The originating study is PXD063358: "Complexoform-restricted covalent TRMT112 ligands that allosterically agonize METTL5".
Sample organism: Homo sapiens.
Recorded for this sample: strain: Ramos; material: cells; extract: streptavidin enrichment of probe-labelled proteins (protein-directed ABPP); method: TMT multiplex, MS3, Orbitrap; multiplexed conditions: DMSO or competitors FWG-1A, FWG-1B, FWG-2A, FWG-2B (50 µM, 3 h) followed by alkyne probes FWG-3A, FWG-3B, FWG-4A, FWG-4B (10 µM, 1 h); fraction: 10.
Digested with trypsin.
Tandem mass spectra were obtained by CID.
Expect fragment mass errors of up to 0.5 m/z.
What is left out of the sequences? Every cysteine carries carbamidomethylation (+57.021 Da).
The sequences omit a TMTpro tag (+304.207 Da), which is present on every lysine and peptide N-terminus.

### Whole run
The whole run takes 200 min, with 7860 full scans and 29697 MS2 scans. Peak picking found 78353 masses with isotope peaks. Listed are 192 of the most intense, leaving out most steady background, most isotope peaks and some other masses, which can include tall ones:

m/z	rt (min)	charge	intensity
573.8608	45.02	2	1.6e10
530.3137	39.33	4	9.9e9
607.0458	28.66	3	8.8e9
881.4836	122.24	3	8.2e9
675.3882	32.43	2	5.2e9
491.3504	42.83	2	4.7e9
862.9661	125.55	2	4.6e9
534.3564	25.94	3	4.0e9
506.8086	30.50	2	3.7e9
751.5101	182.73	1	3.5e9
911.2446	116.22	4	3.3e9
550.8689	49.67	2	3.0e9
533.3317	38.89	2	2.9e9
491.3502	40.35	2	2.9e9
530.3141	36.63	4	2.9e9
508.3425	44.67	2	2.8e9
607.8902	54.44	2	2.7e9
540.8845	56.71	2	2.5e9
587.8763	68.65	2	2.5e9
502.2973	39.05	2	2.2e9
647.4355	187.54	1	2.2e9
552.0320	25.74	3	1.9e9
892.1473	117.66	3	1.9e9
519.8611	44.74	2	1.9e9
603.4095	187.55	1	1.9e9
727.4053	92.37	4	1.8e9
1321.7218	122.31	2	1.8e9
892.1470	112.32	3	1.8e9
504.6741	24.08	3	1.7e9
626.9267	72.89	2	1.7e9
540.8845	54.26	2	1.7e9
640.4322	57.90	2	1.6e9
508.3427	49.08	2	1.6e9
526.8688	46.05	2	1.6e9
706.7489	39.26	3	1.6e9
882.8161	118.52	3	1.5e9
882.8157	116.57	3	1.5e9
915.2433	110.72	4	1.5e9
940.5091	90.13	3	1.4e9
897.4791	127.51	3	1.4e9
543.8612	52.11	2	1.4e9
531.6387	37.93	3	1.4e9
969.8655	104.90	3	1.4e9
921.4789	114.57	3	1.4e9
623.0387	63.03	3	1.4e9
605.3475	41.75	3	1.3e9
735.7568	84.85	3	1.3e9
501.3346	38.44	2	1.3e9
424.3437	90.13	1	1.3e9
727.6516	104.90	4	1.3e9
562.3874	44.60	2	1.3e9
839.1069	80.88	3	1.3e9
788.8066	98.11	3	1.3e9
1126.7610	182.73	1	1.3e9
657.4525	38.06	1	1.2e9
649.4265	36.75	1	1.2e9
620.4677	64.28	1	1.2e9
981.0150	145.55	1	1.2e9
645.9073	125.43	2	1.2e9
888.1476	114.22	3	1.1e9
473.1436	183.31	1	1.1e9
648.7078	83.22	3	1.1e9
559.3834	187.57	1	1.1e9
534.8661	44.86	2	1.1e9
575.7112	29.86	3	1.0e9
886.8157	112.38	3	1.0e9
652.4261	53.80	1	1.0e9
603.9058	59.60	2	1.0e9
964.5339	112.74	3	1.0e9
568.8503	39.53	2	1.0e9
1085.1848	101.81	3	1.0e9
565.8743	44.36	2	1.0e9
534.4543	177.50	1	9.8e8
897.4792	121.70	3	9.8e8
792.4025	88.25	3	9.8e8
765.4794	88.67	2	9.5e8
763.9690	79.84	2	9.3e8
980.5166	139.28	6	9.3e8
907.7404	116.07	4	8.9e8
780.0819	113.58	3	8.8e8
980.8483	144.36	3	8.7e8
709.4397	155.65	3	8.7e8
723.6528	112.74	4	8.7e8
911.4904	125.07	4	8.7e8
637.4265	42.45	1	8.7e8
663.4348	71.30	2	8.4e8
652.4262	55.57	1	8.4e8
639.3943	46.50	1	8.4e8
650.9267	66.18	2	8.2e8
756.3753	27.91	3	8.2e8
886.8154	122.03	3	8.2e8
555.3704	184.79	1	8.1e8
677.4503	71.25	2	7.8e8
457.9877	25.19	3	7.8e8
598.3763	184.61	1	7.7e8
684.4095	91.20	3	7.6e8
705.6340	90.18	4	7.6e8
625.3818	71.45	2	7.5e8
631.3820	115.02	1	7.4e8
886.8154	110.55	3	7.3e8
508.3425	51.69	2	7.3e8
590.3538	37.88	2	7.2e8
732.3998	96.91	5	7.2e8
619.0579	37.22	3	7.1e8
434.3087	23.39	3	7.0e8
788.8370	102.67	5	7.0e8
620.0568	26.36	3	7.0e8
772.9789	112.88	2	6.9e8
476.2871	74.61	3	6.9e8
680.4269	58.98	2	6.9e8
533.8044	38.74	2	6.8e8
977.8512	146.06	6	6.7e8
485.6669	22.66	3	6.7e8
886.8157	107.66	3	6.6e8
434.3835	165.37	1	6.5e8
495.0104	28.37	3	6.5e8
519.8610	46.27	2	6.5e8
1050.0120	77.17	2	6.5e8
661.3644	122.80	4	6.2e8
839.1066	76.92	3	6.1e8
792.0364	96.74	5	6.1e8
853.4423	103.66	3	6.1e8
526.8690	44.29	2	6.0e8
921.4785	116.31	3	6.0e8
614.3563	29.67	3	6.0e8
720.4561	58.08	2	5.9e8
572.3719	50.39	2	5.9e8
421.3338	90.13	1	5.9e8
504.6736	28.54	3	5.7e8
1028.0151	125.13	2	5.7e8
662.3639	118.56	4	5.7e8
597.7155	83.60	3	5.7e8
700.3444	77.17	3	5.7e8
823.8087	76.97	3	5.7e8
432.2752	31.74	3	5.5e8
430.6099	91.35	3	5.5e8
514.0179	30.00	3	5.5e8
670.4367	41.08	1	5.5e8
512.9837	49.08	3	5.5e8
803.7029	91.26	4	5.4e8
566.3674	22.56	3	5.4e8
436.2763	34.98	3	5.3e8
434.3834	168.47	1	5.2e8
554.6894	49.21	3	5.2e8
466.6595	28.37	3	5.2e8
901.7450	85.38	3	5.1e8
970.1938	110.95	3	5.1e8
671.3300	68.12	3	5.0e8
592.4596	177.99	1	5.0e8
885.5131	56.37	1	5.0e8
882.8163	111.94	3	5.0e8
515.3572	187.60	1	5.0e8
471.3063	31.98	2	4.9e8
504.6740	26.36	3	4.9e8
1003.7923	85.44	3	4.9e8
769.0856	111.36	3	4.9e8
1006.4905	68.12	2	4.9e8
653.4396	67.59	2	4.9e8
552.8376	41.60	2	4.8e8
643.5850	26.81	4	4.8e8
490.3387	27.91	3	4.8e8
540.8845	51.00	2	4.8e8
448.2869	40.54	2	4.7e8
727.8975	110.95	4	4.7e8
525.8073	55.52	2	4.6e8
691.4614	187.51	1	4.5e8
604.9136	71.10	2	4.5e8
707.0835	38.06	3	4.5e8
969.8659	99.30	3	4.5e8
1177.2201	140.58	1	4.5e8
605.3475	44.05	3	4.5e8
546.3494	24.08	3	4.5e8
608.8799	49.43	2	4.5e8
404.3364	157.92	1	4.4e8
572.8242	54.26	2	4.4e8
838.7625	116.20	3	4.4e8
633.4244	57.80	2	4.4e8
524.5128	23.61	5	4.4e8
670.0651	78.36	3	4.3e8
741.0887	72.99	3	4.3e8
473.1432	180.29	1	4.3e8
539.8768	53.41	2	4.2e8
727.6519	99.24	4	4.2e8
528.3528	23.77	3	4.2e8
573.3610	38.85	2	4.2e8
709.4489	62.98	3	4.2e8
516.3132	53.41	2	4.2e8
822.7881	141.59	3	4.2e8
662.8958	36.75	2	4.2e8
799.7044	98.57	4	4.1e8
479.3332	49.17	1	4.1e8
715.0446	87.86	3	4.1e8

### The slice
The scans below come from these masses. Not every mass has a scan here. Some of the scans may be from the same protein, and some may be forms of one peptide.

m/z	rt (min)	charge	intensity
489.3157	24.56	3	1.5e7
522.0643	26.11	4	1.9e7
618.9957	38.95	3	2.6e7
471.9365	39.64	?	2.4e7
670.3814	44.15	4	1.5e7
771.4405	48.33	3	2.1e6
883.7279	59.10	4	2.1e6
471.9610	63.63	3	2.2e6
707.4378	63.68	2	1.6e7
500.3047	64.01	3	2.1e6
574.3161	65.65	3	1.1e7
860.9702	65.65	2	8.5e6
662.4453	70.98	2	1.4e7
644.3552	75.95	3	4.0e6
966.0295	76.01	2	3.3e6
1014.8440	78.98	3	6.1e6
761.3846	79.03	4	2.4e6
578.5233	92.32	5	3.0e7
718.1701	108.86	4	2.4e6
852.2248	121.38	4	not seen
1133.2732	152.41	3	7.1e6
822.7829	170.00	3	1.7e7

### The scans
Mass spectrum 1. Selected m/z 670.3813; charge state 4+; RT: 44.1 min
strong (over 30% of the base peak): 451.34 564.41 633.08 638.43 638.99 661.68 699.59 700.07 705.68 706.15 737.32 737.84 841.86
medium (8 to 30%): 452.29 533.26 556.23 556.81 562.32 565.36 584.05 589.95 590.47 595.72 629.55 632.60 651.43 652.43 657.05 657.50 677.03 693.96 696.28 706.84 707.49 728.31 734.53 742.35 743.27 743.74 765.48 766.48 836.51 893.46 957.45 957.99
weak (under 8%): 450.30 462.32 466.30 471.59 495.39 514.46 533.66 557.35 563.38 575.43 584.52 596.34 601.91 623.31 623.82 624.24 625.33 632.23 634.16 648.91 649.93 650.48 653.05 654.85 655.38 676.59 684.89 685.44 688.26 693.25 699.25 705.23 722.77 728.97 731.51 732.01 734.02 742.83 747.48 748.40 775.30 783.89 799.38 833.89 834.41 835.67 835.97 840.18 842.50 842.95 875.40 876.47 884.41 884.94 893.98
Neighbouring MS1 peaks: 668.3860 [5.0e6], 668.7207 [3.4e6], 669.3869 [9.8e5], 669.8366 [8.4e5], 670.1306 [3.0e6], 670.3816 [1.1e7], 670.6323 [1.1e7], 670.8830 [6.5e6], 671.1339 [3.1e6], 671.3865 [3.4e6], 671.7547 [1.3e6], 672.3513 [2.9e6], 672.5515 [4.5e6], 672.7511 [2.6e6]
Ions assigned: 451.34 y1, 564.41 y2, 565.36 y2 13C, 638.43 b5(2+), 651.43 y3, 652.43 y3 13C, 705.68 b14(3+), 747.48 y4-H2O, 765.48 y4, 766.48 y4 13C, 893.46 y5 or b11(2+), 957.45 b12(2+)
Hits:
1. FKVEYHAGGSTQNSIK (99%)
From: Adenosine kinase (ADK, P55263)

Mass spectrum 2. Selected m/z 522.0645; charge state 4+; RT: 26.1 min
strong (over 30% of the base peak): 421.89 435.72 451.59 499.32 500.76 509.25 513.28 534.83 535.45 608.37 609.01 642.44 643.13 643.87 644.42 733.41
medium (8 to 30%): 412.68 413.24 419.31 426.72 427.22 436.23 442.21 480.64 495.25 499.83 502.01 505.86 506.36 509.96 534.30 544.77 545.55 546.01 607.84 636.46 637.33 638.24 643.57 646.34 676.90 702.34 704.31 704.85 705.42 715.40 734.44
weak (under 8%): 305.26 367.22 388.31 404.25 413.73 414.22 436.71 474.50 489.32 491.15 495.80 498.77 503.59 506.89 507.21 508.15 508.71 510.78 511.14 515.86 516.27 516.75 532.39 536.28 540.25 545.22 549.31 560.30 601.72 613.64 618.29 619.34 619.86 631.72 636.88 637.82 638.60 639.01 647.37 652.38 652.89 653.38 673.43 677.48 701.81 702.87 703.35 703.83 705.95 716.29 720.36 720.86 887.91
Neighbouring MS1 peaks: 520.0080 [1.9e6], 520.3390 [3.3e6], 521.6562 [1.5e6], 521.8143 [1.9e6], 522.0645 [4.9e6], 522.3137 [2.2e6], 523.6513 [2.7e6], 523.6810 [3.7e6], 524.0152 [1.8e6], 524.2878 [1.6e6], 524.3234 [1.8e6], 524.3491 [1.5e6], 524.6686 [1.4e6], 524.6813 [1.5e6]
Ions assigned: 419.31 b1, 435.72 b5(2+), 451.59 y1 or y6(3+), 499.32 y3(2+), 509.25 b6(2+), 532.39 b2, 534.83 y4(2+), 544.77 b7(2+), 608.37 y5(2+), 646.34 b3, 647.37 b3 13C, 676.90 y6(2+), 715.40 b4-H2O, 716.29 b4-H2O 13C, 733.41 b4, 734.44 b4 13C
Hits:
1. NINSHFANKK (99%)
From: Centromere/kinetochore protein zw10 homolog (ZW10, O43264)

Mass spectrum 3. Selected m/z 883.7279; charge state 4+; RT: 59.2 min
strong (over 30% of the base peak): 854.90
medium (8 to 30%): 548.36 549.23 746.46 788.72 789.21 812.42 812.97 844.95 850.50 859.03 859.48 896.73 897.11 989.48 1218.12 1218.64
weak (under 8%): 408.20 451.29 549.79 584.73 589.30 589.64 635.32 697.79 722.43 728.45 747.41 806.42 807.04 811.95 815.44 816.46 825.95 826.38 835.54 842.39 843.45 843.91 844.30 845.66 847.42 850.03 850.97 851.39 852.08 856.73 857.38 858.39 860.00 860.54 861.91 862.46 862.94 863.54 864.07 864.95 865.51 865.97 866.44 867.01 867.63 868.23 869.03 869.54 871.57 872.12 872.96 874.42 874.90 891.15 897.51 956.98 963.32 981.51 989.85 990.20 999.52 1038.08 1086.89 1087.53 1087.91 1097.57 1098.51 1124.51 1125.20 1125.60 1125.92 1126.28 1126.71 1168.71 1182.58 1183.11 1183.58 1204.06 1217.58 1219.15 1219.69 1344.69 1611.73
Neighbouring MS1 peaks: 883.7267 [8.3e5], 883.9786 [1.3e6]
Ions assigned: 408.20 y5-H3PO4(2+), 451.29 y1, 548.36 y2, 746.46 y4, 747.41 y4 13C, 789.21 b14(3+), 812.42 b15(3+), 815.44 y5-H3PO4, 816.46 y5-H3PO4 13C, 844.95 b16(3+), 854.90 y19(3+), 859.48 parent-H3PO4(4+), 897.11 b18-H3PO4(3+), 999.52 y7-H3PO4, 1097.57 y7, 1098.51 y7 13C, 1218.12 b15(2+)
Hits:
1. KFSGFSAKPNNSGEAPSS(ph)PTPK (90%)
2. KFSGFSAKPNNSGEAPS(ph)SPTPK (5%)
Same sequence; the site is what is uncertain.
From: DNA ligase 3 (LIG3, P49916)

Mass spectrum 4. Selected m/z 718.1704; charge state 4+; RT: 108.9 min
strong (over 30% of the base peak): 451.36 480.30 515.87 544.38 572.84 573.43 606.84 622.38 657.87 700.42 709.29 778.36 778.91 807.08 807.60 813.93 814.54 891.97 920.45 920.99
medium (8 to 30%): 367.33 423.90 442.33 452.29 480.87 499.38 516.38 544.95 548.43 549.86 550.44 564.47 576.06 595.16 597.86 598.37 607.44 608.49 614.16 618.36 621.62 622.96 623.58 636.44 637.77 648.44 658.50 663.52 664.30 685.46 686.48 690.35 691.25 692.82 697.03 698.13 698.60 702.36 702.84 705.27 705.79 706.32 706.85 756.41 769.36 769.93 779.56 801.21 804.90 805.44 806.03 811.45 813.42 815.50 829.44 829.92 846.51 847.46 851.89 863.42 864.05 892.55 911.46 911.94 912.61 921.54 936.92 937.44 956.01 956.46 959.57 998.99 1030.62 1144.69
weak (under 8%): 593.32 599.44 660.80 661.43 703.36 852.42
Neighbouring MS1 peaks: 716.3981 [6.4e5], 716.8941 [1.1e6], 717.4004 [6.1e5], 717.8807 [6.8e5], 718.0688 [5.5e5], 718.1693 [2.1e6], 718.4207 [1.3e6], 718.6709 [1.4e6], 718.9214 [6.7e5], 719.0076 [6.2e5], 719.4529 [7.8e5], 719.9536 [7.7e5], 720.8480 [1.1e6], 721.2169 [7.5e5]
Ions assigned: 451.36 y1, 452.29 y1 13C, 572.84 b9(2+), 618.36 b3-H2O, 622.38 b10(2+), 636.44 b3, 657.87 b11(2+), 813.93 y9(2+), 846.51 b5, 847.46 b5 13C, 891.97 y11(2+), 920.45 y12(2+), 956.01 y13(2+), 959.57 b6, 1030.62 b7, 1144.69 b9
Hits:
1. MSLPLLAGGVADDINTNKK (99%)
From: Disks large-associated protein 5 (DLGAP5, Q15398)

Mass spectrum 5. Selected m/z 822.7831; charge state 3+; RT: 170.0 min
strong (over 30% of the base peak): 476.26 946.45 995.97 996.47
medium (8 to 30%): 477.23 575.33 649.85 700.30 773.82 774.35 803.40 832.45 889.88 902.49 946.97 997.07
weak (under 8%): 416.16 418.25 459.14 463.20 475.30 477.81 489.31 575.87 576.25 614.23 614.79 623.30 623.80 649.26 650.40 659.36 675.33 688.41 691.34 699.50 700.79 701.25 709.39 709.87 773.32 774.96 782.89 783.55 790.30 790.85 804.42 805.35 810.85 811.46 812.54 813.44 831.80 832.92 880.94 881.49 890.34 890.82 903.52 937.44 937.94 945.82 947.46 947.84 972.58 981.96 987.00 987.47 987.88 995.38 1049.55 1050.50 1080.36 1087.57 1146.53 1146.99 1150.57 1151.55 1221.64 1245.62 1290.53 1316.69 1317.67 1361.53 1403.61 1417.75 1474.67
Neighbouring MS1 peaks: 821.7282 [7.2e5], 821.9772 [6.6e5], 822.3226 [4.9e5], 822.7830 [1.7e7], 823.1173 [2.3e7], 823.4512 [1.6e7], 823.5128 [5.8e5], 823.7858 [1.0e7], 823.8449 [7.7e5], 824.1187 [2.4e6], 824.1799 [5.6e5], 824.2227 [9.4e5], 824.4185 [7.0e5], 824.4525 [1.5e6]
Ions assigned: 418.25 b1, 476.26 y4, 477.23 y4 13C, 489.31 b2, 575.33 y5, 649.85 b10-H2O(2+), 688.41 y6, 699.50 b4, 700.30 b11-H2O(2+), 709.39 b11(2+), 773.82 b12-H2O(2+), 782.89 b12(2+), 803.40 y7, 804.42 y7 13C, 812.54 b5, 813.44 b5 13C, 832.45 b13(2+), 880.94 b14-H2O(2+), 889.88 b14(2+), 902.49 y8, 903.52 y8 13C, 946.45 b15(2+), 972.58 b6, 987.00 b16-H2O(2+), 995.97 b16(2+), 1049.55 y9, 1050.50 y9 13C, 1150.57 y10, 1151.55 y10 13C, 1221.64 y11, 1245.62 b9, 1316.69 b10, 1317.67 b10 13C, 1417.75 b11
Hits:
1. LAPILCDGTATFVDLVPGFR (99%)
From: Centromere/kinetochore protein zw10 homolog (ZW10, O43264)

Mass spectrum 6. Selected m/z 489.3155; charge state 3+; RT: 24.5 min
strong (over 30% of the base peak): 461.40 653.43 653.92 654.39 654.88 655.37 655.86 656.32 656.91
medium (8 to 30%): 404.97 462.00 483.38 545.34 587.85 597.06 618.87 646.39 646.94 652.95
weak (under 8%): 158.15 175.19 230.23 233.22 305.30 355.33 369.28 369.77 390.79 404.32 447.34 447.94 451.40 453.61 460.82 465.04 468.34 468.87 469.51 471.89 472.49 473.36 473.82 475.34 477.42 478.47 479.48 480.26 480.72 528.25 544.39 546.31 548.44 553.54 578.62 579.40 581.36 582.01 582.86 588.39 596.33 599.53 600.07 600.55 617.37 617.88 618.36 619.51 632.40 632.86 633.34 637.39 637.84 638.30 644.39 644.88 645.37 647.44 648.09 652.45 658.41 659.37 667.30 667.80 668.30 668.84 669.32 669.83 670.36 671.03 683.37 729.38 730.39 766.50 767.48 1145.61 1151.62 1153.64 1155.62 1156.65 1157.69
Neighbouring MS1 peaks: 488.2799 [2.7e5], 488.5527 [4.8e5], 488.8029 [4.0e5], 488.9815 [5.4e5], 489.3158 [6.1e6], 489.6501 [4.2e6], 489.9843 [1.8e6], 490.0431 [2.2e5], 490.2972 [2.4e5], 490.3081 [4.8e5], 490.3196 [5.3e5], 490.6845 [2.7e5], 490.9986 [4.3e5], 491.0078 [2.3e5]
Ions assigned: 175.19 y1, 404.97 b2(2+), 461.40 b3(2+), 483.38 parent-H2O(3+), 545.34 y5, 546.31 y5 13C, 553.54 b5(2+), 587.85 b6-H2O(2+), 597.06 b6(2+), 646.39 b7(2+), 658.41 y6, 659.37 y6 13C, 729.38 y7, 730.39 y7 13C
Hits:
1. KAIPSSVR (90%)
From: Disks large-associated protein 5 (DLGAP5, Q15398)

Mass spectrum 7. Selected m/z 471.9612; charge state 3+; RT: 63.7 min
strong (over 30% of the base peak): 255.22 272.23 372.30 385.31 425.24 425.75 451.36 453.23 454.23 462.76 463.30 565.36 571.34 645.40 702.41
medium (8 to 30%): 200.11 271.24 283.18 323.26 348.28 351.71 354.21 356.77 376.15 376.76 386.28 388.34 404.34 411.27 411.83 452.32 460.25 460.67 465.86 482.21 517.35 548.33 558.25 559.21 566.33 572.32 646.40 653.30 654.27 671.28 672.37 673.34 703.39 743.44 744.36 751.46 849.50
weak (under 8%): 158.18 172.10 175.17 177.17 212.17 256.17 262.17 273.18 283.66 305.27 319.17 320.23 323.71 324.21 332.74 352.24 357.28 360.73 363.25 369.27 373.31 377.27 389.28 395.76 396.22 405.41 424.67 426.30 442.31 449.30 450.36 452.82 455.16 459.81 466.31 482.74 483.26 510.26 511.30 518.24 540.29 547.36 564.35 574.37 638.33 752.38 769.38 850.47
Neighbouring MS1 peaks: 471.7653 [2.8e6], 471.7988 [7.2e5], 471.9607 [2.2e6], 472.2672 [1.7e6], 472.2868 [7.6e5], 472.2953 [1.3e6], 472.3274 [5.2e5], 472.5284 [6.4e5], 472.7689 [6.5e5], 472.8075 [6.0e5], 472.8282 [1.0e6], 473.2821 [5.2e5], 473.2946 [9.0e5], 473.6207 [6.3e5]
Ions assigned: 283.18 y2(2+), 351.71 b4(2+), 356.77 y3(2+), 385.31 y4(2+), 404.34 b1, 425.24 b5(2+), 449.30 y5(2+), 451.36 y1, 452.32 y1 13C, 482.21 b6(2+), 517.35 b2, 518.24 b2 13C, 548.33 y2-NH3, 565.36 y2, 566.33 y2 13C, 645.40 b3, 646.40 b3 13C, 702.41 b4, 703.39 b4 13C, 769.38 y4, 849.50 b5, 850.47 b5 13C
Hits:
1. VLQGFNK (99%)
From: Golgi-associated PDZ and coiled-coil motif-containing protein (GOPC, Q9HD26)

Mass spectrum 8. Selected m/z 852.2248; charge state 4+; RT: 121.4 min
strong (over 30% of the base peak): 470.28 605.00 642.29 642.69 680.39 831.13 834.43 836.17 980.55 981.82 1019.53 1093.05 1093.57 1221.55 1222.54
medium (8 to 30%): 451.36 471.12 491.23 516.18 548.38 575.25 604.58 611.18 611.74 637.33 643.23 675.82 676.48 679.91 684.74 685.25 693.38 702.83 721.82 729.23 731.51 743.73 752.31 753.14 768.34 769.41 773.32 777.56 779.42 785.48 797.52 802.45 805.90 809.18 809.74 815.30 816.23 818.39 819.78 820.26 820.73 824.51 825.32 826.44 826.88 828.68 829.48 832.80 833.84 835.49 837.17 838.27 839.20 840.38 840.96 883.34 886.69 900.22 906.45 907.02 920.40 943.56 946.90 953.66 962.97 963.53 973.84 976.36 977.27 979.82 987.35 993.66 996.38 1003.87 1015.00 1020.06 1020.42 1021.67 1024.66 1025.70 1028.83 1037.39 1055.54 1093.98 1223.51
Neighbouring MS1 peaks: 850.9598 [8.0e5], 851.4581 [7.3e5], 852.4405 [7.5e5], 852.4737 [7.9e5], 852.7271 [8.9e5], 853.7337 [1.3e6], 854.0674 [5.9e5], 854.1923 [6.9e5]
Ions assigned: 470.28 y4, 471.12 y4 13C, 769.41 y7, 826.44 y8, 883.34 y9, 980.55 y10, 1019.53 b17(2+), 1028.83 y21(2+), 1037.39 y11, 1093.57 b18(2+), 1221.55 y13, 1222.54 y13 13C
Hits:
1. VRPVLPGEPTPPPGLLLFPSGPGGPSDPPTR (90%)
From: Kinesin-like protein KIFC1 (KIFC1, Q9BW19)

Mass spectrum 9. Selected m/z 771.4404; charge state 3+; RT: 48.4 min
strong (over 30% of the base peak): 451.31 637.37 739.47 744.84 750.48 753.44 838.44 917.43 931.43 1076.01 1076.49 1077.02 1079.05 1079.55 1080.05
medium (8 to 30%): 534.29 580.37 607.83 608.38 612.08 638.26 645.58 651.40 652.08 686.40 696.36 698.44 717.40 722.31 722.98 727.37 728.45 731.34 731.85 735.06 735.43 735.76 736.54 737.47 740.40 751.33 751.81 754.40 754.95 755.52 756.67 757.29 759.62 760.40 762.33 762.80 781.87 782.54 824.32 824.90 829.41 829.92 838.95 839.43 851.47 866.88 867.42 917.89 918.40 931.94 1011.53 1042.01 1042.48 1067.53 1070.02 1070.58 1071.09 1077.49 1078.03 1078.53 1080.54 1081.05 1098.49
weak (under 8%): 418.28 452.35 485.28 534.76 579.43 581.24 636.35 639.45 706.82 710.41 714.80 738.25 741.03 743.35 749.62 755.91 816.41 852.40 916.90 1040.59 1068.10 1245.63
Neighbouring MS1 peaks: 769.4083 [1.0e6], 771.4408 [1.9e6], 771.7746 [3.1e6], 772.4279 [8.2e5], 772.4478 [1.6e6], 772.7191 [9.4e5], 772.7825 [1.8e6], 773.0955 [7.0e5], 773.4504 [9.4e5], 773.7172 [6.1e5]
Ions assigned: 451.31 y1, 452.35 y1 13C, 534.29 b4(2+), 580.37 y2, 581.24 y2 13C, 607.83 b5(2+), 637.37 y3, 638.26 y3 13C, 651.40 b6(2+), 731.34 b7(2+), 750.48 y4, 751.33 y4 13C, 781.87 b8(2+), 838.44 b9(2+), 851.47 y5, 852.40 y5 13C, 866.88 b10(2+), 931.43 b11(2+), 1011.53 y6, 1098.49 y7, 1245.63 y8
Hits:
1. KTTQFSCTLGEK (99%)
From: Fatty acid-binding protein 5 (FABP5, Q01469)

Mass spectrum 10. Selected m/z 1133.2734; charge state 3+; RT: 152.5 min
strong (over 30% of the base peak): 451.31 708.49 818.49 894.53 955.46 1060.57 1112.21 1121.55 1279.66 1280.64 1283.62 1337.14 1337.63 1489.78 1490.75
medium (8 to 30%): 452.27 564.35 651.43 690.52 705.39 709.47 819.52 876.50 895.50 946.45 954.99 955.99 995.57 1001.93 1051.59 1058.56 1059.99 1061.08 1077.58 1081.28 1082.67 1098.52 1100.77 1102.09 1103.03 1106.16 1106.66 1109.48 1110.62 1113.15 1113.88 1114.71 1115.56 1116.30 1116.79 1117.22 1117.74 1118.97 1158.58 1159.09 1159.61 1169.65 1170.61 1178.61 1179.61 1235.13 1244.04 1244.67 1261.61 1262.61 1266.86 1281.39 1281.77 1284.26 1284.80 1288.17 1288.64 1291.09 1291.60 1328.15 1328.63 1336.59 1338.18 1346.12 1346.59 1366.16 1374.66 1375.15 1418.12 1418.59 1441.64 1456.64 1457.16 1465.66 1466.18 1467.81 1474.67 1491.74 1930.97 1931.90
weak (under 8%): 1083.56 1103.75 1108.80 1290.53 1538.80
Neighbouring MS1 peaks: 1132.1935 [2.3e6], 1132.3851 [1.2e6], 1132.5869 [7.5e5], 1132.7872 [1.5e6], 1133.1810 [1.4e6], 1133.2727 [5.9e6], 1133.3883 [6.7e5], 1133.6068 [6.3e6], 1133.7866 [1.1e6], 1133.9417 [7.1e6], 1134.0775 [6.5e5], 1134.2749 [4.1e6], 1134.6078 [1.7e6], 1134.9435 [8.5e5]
Ions assigned: 451.31 y1, 452.27 y1 13C, 564.35 y2, 651.43 y3, 705.39 b4, 708.49 y4, 709.47 y4 13C, 818.49 b5, 819.52 b5 13C, 876.50 y5-H2O, 894.53 y5, 895.50 y5 13C, 955.46 y15(2+), 995.57 y6, 1058.56 b18(2+), 1060.57 y17(2+), 1077.58 b8, 1082.67 y7, 1083.56 y7 13C, 1106.16 b19-H2O(2+), 1110.62 y18(2+), 1115.56 b19(2+), 1159.09 b20(2+), 1169.65 y8, 1170.61 y8 13C, 1178.61 b9, 1179.61 b9 13C, 1261.61 b10-H2O, 1262.61 b10-H2O 13C, 1279.66 b10, 1280.64 b10 13C, 1283.62 y9, 1290.53 y22(2+), 1467.81 y11, 1489.78 b12, 1490.75 b12 13C, 1538.80 y12, 1930.97 b16, 1931.90 b16 13C
Hits:
1. ELSAIGSDTTPLPSWAALNSSTWGSLK (99%)
From: Sorting nexin-8 (SNX8, Q9Y5X2)

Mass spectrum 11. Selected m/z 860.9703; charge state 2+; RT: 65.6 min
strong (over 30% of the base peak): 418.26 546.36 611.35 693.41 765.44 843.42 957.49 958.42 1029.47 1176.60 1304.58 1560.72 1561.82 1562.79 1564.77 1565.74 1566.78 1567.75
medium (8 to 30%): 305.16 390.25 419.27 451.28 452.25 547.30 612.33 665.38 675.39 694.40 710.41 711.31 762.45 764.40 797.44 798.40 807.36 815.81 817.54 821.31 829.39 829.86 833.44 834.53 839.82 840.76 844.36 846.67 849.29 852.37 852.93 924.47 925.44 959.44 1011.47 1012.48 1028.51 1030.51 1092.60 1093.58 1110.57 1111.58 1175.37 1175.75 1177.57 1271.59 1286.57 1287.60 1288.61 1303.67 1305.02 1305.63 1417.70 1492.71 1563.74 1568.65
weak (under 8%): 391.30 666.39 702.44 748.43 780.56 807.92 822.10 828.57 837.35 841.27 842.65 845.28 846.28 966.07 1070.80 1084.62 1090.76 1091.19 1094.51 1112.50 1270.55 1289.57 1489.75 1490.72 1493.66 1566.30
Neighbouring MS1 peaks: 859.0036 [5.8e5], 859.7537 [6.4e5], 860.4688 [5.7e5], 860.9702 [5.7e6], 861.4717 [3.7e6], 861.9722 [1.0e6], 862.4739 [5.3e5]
Ions assigned: 390.25 a1, 418.26 b1, 419.27 b1 13C, 451.28 y1, 452.25 y1 13C, 546.36 b2, 547.30 b2 13C, 611.35 y2, 612.33 y2 13C, 665.38 a3, 675.39 b3-H2O, 693.41 b3, 710.41 y3, 711.31 y3 13C, 764.40 b4, 780.56 y4-NH3, 797.44 y4, 924.47 b5, 957.49 y5, 1011.47 b6, 1028.51 y6, 1092.60 b7-H2O, 1093.58 b7-NH3, 1094.51 b7-NH3 13C, 1110.57 b7, 1270.55 b8, 1286.57 y8-NH3, 1303.67 y8
Hits:
1. IQFACSVCK (99%)
From: A-kinase anchor protein 8 (AKAP8, O43823)

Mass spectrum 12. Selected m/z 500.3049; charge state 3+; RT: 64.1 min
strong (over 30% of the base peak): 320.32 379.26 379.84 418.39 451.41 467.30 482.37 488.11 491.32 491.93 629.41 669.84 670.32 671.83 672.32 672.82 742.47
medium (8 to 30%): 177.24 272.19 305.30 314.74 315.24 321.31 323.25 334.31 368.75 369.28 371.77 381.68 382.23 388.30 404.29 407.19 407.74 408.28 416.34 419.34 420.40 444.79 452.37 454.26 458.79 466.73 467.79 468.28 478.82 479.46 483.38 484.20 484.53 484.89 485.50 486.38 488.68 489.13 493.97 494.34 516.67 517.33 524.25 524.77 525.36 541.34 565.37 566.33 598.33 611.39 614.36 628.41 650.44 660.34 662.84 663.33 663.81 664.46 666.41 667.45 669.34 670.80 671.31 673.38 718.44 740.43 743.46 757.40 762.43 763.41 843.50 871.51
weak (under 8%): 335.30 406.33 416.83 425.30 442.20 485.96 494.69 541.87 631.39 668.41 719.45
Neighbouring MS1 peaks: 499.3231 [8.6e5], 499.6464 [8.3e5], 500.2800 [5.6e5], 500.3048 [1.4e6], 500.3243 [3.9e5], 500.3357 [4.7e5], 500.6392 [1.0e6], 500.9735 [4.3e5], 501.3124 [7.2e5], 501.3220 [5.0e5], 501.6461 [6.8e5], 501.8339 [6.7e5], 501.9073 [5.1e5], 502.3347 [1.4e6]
Ions assigned: 272.19 y2, 314.74 y5(2+), 379.26 y6(2+), 418.39 b1, 419.34 b1 13C, 494.69 parent-H2O(3+), 541.34 y4 or y9(2+), 611.39 b3-H2O or y5-NH3, 614.36 b8(2+), 628.41 y5, 629.41 b3, 742.47 b4, 743.46 b4 13C, 757.40 y6, 871.51 b5
Hits:
1. LPNLESLRPR (90%)
From: KAT8 regulatory NSL complex subunit 1 (KANSL1, Q7Z3B3)

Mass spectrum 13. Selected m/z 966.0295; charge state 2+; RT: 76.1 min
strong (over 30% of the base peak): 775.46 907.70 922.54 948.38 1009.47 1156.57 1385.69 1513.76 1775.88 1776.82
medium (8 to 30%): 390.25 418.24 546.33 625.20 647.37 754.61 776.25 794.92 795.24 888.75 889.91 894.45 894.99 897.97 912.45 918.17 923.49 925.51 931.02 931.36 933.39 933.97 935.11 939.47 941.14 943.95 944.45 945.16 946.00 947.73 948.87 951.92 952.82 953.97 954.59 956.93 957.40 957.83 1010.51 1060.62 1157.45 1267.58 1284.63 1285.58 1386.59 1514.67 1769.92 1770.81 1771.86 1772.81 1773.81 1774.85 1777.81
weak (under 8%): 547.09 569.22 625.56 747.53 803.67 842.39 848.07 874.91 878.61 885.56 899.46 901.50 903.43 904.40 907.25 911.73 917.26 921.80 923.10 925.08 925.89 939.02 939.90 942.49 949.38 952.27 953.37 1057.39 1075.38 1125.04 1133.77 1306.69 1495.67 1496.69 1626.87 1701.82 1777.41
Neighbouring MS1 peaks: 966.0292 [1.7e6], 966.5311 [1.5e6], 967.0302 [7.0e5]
Ions assigned: 390.25 a1, 418.24 b1, 546.33 b2, 625.20 y5, 647.37 b3, 747.53 a4, 775.46 b4, 894.45 y8-H2O or a5, 904.40 b5-H2O, 912.45 y8, 922.54 b5, 956.93 parent-H2O(2+), 1009.47 y9, 1010.51 y9 13C, 1156.57 y10, 1157.45 y10 13C, 1267.58 y11-NH3, 1284.63 y11, 1285.58 y11 13C, 1306.69 b9, 1385.69 y12, 1386.59 y12 13C, 1495.67 y13-H2O, 1496.69 y13-NH3, 1513.76 y13, 1514.67 y13 13C
Hits:
1. LQTQFPSTVSTVYR (99%)
From: Cytoplasmic tRNA 2-thiolation protein 2 (CTU2, Q2VPK5)

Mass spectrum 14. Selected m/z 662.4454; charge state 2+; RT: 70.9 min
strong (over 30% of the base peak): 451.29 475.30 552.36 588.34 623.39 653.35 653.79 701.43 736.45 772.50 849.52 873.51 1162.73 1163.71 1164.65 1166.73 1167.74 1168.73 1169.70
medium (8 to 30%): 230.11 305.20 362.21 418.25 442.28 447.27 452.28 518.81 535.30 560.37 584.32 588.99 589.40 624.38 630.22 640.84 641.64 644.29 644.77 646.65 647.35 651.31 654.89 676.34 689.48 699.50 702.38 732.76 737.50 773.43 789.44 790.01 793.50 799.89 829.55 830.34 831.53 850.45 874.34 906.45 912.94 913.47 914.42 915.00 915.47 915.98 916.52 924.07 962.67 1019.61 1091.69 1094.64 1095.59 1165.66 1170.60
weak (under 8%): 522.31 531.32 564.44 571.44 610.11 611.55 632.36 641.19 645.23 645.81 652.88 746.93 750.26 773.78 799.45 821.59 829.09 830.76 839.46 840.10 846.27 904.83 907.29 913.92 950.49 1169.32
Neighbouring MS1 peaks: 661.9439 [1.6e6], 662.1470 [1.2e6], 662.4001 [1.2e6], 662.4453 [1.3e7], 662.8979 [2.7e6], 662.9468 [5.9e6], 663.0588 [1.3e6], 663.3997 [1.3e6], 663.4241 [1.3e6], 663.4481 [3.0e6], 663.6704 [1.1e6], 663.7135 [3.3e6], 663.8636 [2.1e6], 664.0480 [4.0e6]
Ions assigned: 362.21 b1, 447.27 a2, 451.29 y1, 452.28 y1 13C, 475.30 b2, 535.30 y2-NH3, 552.36 y2, 560.37 a3, 588.34 b3, 623.39 y3, 624.38 y3 13C, 653.35 parent-H2O(2+), 701.43 b4, 702.38 b4 13C, 736.45 y4, 737.50 y4 13C, 772.50 b5, 773.43 b5 13C, 831.53 y5-H2O, 849.52 y5, 850.45 y5 13C, 873.51 b6, 874.34 b6 13C, 962.67 y6
Hits:
1. GLLLATK (99%)
From: E3 ubiquitin-protein ligase BRE1B (RNF40, O75150)

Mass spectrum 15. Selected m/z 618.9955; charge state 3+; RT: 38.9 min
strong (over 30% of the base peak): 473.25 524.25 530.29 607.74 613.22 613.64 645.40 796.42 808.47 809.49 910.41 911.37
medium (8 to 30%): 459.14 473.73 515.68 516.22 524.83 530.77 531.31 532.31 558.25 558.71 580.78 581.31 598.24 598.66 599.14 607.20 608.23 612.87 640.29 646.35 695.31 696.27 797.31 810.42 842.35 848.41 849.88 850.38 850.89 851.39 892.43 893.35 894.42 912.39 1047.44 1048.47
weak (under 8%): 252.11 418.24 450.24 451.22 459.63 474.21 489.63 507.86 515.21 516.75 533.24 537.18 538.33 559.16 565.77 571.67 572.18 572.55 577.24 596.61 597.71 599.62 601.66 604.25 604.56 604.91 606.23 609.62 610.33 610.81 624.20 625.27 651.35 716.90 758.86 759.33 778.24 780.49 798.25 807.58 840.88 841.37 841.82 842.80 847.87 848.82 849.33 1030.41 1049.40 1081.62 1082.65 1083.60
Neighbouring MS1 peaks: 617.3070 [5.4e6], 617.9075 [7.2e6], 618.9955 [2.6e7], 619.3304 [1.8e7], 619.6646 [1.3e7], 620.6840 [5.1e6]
Ions assigned: 418.24 b1, 473.25 b5(2+), 524.25 y9(2+), 530.29 b6(2+), 532.31 b2, 533.24 b2 13C, 537.18 y4, 580.78 b7(2+), 613.22 parent-H2O(3+), 624.20 y5, 645.40 b3, 646.35 b3 13C, 695.31 y6, 716.90 b10(2+), 796.42 y7, 797.31 y7 13C, 808.47 b4, 809.49 b4 13C, 840.88 b12(2+), 892.43 y8-H2O, 893.35 y8-NH3, 894.42 y8-NH3 13C, 910.41 y8, 911.37 y8 13C, 1047.44 y9
Hits:
1. INIYHNTASNTFR (99%)
From: Ena/VASP-like protein (EVL, Q9UI08)

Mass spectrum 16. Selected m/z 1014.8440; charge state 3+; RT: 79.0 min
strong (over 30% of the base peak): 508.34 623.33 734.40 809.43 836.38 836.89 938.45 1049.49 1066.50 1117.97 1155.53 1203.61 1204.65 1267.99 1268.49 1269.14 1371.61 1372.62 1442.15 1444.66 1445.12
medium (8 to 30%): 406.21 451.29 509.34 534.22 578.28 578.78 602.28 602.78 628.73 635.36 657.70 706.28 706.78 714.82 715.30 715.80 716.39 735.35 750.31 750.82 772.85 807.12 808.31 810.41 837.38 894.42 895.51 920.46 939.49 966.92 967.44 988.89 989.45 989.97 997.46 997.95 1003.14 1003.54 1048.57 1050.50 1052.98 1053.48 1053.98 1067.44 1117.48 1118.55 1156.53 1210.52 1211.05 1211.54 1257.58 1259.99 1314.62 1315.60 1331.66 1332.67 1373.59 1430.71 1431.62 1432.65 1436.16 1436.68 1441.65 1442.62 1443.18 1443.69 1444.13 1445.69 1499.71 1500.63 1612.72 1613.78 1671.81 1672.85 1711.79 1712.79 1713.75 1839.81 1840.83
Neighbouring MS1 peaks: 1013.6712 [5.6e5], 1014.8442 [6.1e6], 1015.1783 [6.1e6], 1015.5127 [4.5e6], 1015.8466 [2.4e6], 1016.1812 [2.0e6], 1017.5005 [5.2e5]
Ions assigned: 406.21 b1, 451.29 y1, 508.34 y2, 509.34 y2 13C, 534.22 b2, 602.28 y7(2+), 623.33 y3, 635.36 b3, 715.30 b10(2+), 715.80 y9(2+), 734.40 b4, 735.35 b4 13C, 750.31 b11(2+), 772.85 y10(2+), 807.12 b12(2+), 809.43 y4, 810.41 y4 13C, 836.89 y12(2+), 894.42 b5, 895.51 b5 13C, 920.46 b14(2+) or y5-H2O, 938.45 y5, 939.49 y5 13C, 988.89 b15(2+), 1049.49 y6-NH3, 1050.50 y6-NH3 13C, 1053.48 b16(2+), 1066.50 y6, 1067.44 y6 13C, 1117.97 b17(2+), 1155.53 b7, 1156.53 b7 13C, 1203.61 y7, 1211.05 b18(2+), 1268.49 b19(2+), 1314.62 y8-NH3, 1315.60 y8-NH3 13C, 1331.66 y8, 1332.67 y8 13C, 1371.61 b9, 1372.62 b9 13C, 1430.71 y9, 1431.62 y9 13C, 1499.71 b11, 1500.63 b11 13C, 1612.72 b12, 1671.81 y12, 1672.85 y12 13C, 1711.79 b13, 1712.79 b13 13C, 1839.81 b14
Hits:
1. TQTVCNFTDGALVQHQEWDGK (99%)
From: Fatty acid-binding protein 5 (FABP5, Q01469) (or a close relative)

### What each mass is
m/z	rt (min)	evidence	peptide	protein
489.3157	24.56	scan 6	KAIPSSVR	DLGAP5
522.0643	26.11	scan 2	NINSHFANKK	ZW10
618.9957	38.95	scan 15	INIYHNTASNTFR	EVL
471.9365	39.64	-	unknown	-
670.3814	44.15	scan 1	FKVEYHAGGSTQNSIK	ADK
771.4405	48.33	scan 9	KTTQFSCTLGEK	FABP5
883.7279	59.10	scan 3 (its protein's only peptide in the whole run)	KFSGFSAKPNNSGEAPSS(ph)PTPK (site uncertain)	LIG3 (rests on one peptide)
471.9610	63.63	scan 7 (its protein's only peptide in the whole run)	VLQGFNK	GOPC (rests on one peptide)
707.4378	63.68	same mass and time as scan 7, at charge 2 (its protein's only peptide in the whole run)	VLQGFNK	GOPC (rests on one peptide)
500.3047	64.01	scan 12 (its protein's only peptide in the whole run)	LPNLESLRPR	KANSL1 (rests on one peptide)
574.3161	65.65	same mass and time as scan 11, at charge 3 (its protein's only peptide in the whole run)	IQFACSVCK	AKAP8 (rests on one peptide)
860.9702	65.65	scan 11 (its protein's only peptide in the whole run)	IQFACSVCK	AKAP8 (rests on one peptide)
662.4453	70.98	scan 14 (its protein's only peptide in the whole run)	GLLLATK	RNF40 (rests on one peptide)
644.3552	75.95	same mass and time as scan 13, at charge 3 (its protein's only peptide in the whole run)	LQTQFPSTVSTVYR	CTU2 (rests on one peptide)
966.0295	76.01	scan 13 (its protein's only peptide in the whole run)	LQTQFPSTVSTVYR	CTU2 (rests on one peptide)
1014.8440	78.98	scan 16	TQTVCNFTDGALVQHQEWDGK	FABP5 (or a close relative)
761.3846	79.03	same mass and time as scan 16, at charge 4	TQTVCNFTDGALVQHQEWDGK	FABP5 (or a close relative)
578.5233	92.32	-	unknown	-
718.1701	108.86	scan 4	MSLPLLAGGVADDINTNKK	DLGAP5
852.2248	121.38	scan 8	VRPVLPGEPTPPPGLLLFPSGPGGPSDPPTR	KIFC1
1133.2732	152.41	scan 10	ELSAIGSDTTPLPSWAALNSSTWGSLK	SNX8
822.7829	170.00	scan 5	LAPILCDGTATFVDLVPGFR	ZW10

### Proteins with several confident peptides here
- Scans 2 and 5: 2 peptides of Centromere/kinetochore protein zw10 homolog (ZW10, O43264). These scans cover residues 394-403 and 563-582 of its 779 residues.
- Scans 4 and 6: 2 peptides of Disks large-associated protein 5 (DLGAP5, Q15398). These scans cover residues 144-151 and 724-742 of its 846 residues.
- Scans 9 and 16: 2 peptides of Fatty acid-binding protein 5 (FABP5, Q01469). These scans cover residues 61-72 and 83-103 of its 135 residues. 1 of the peptides could also come from a close relative.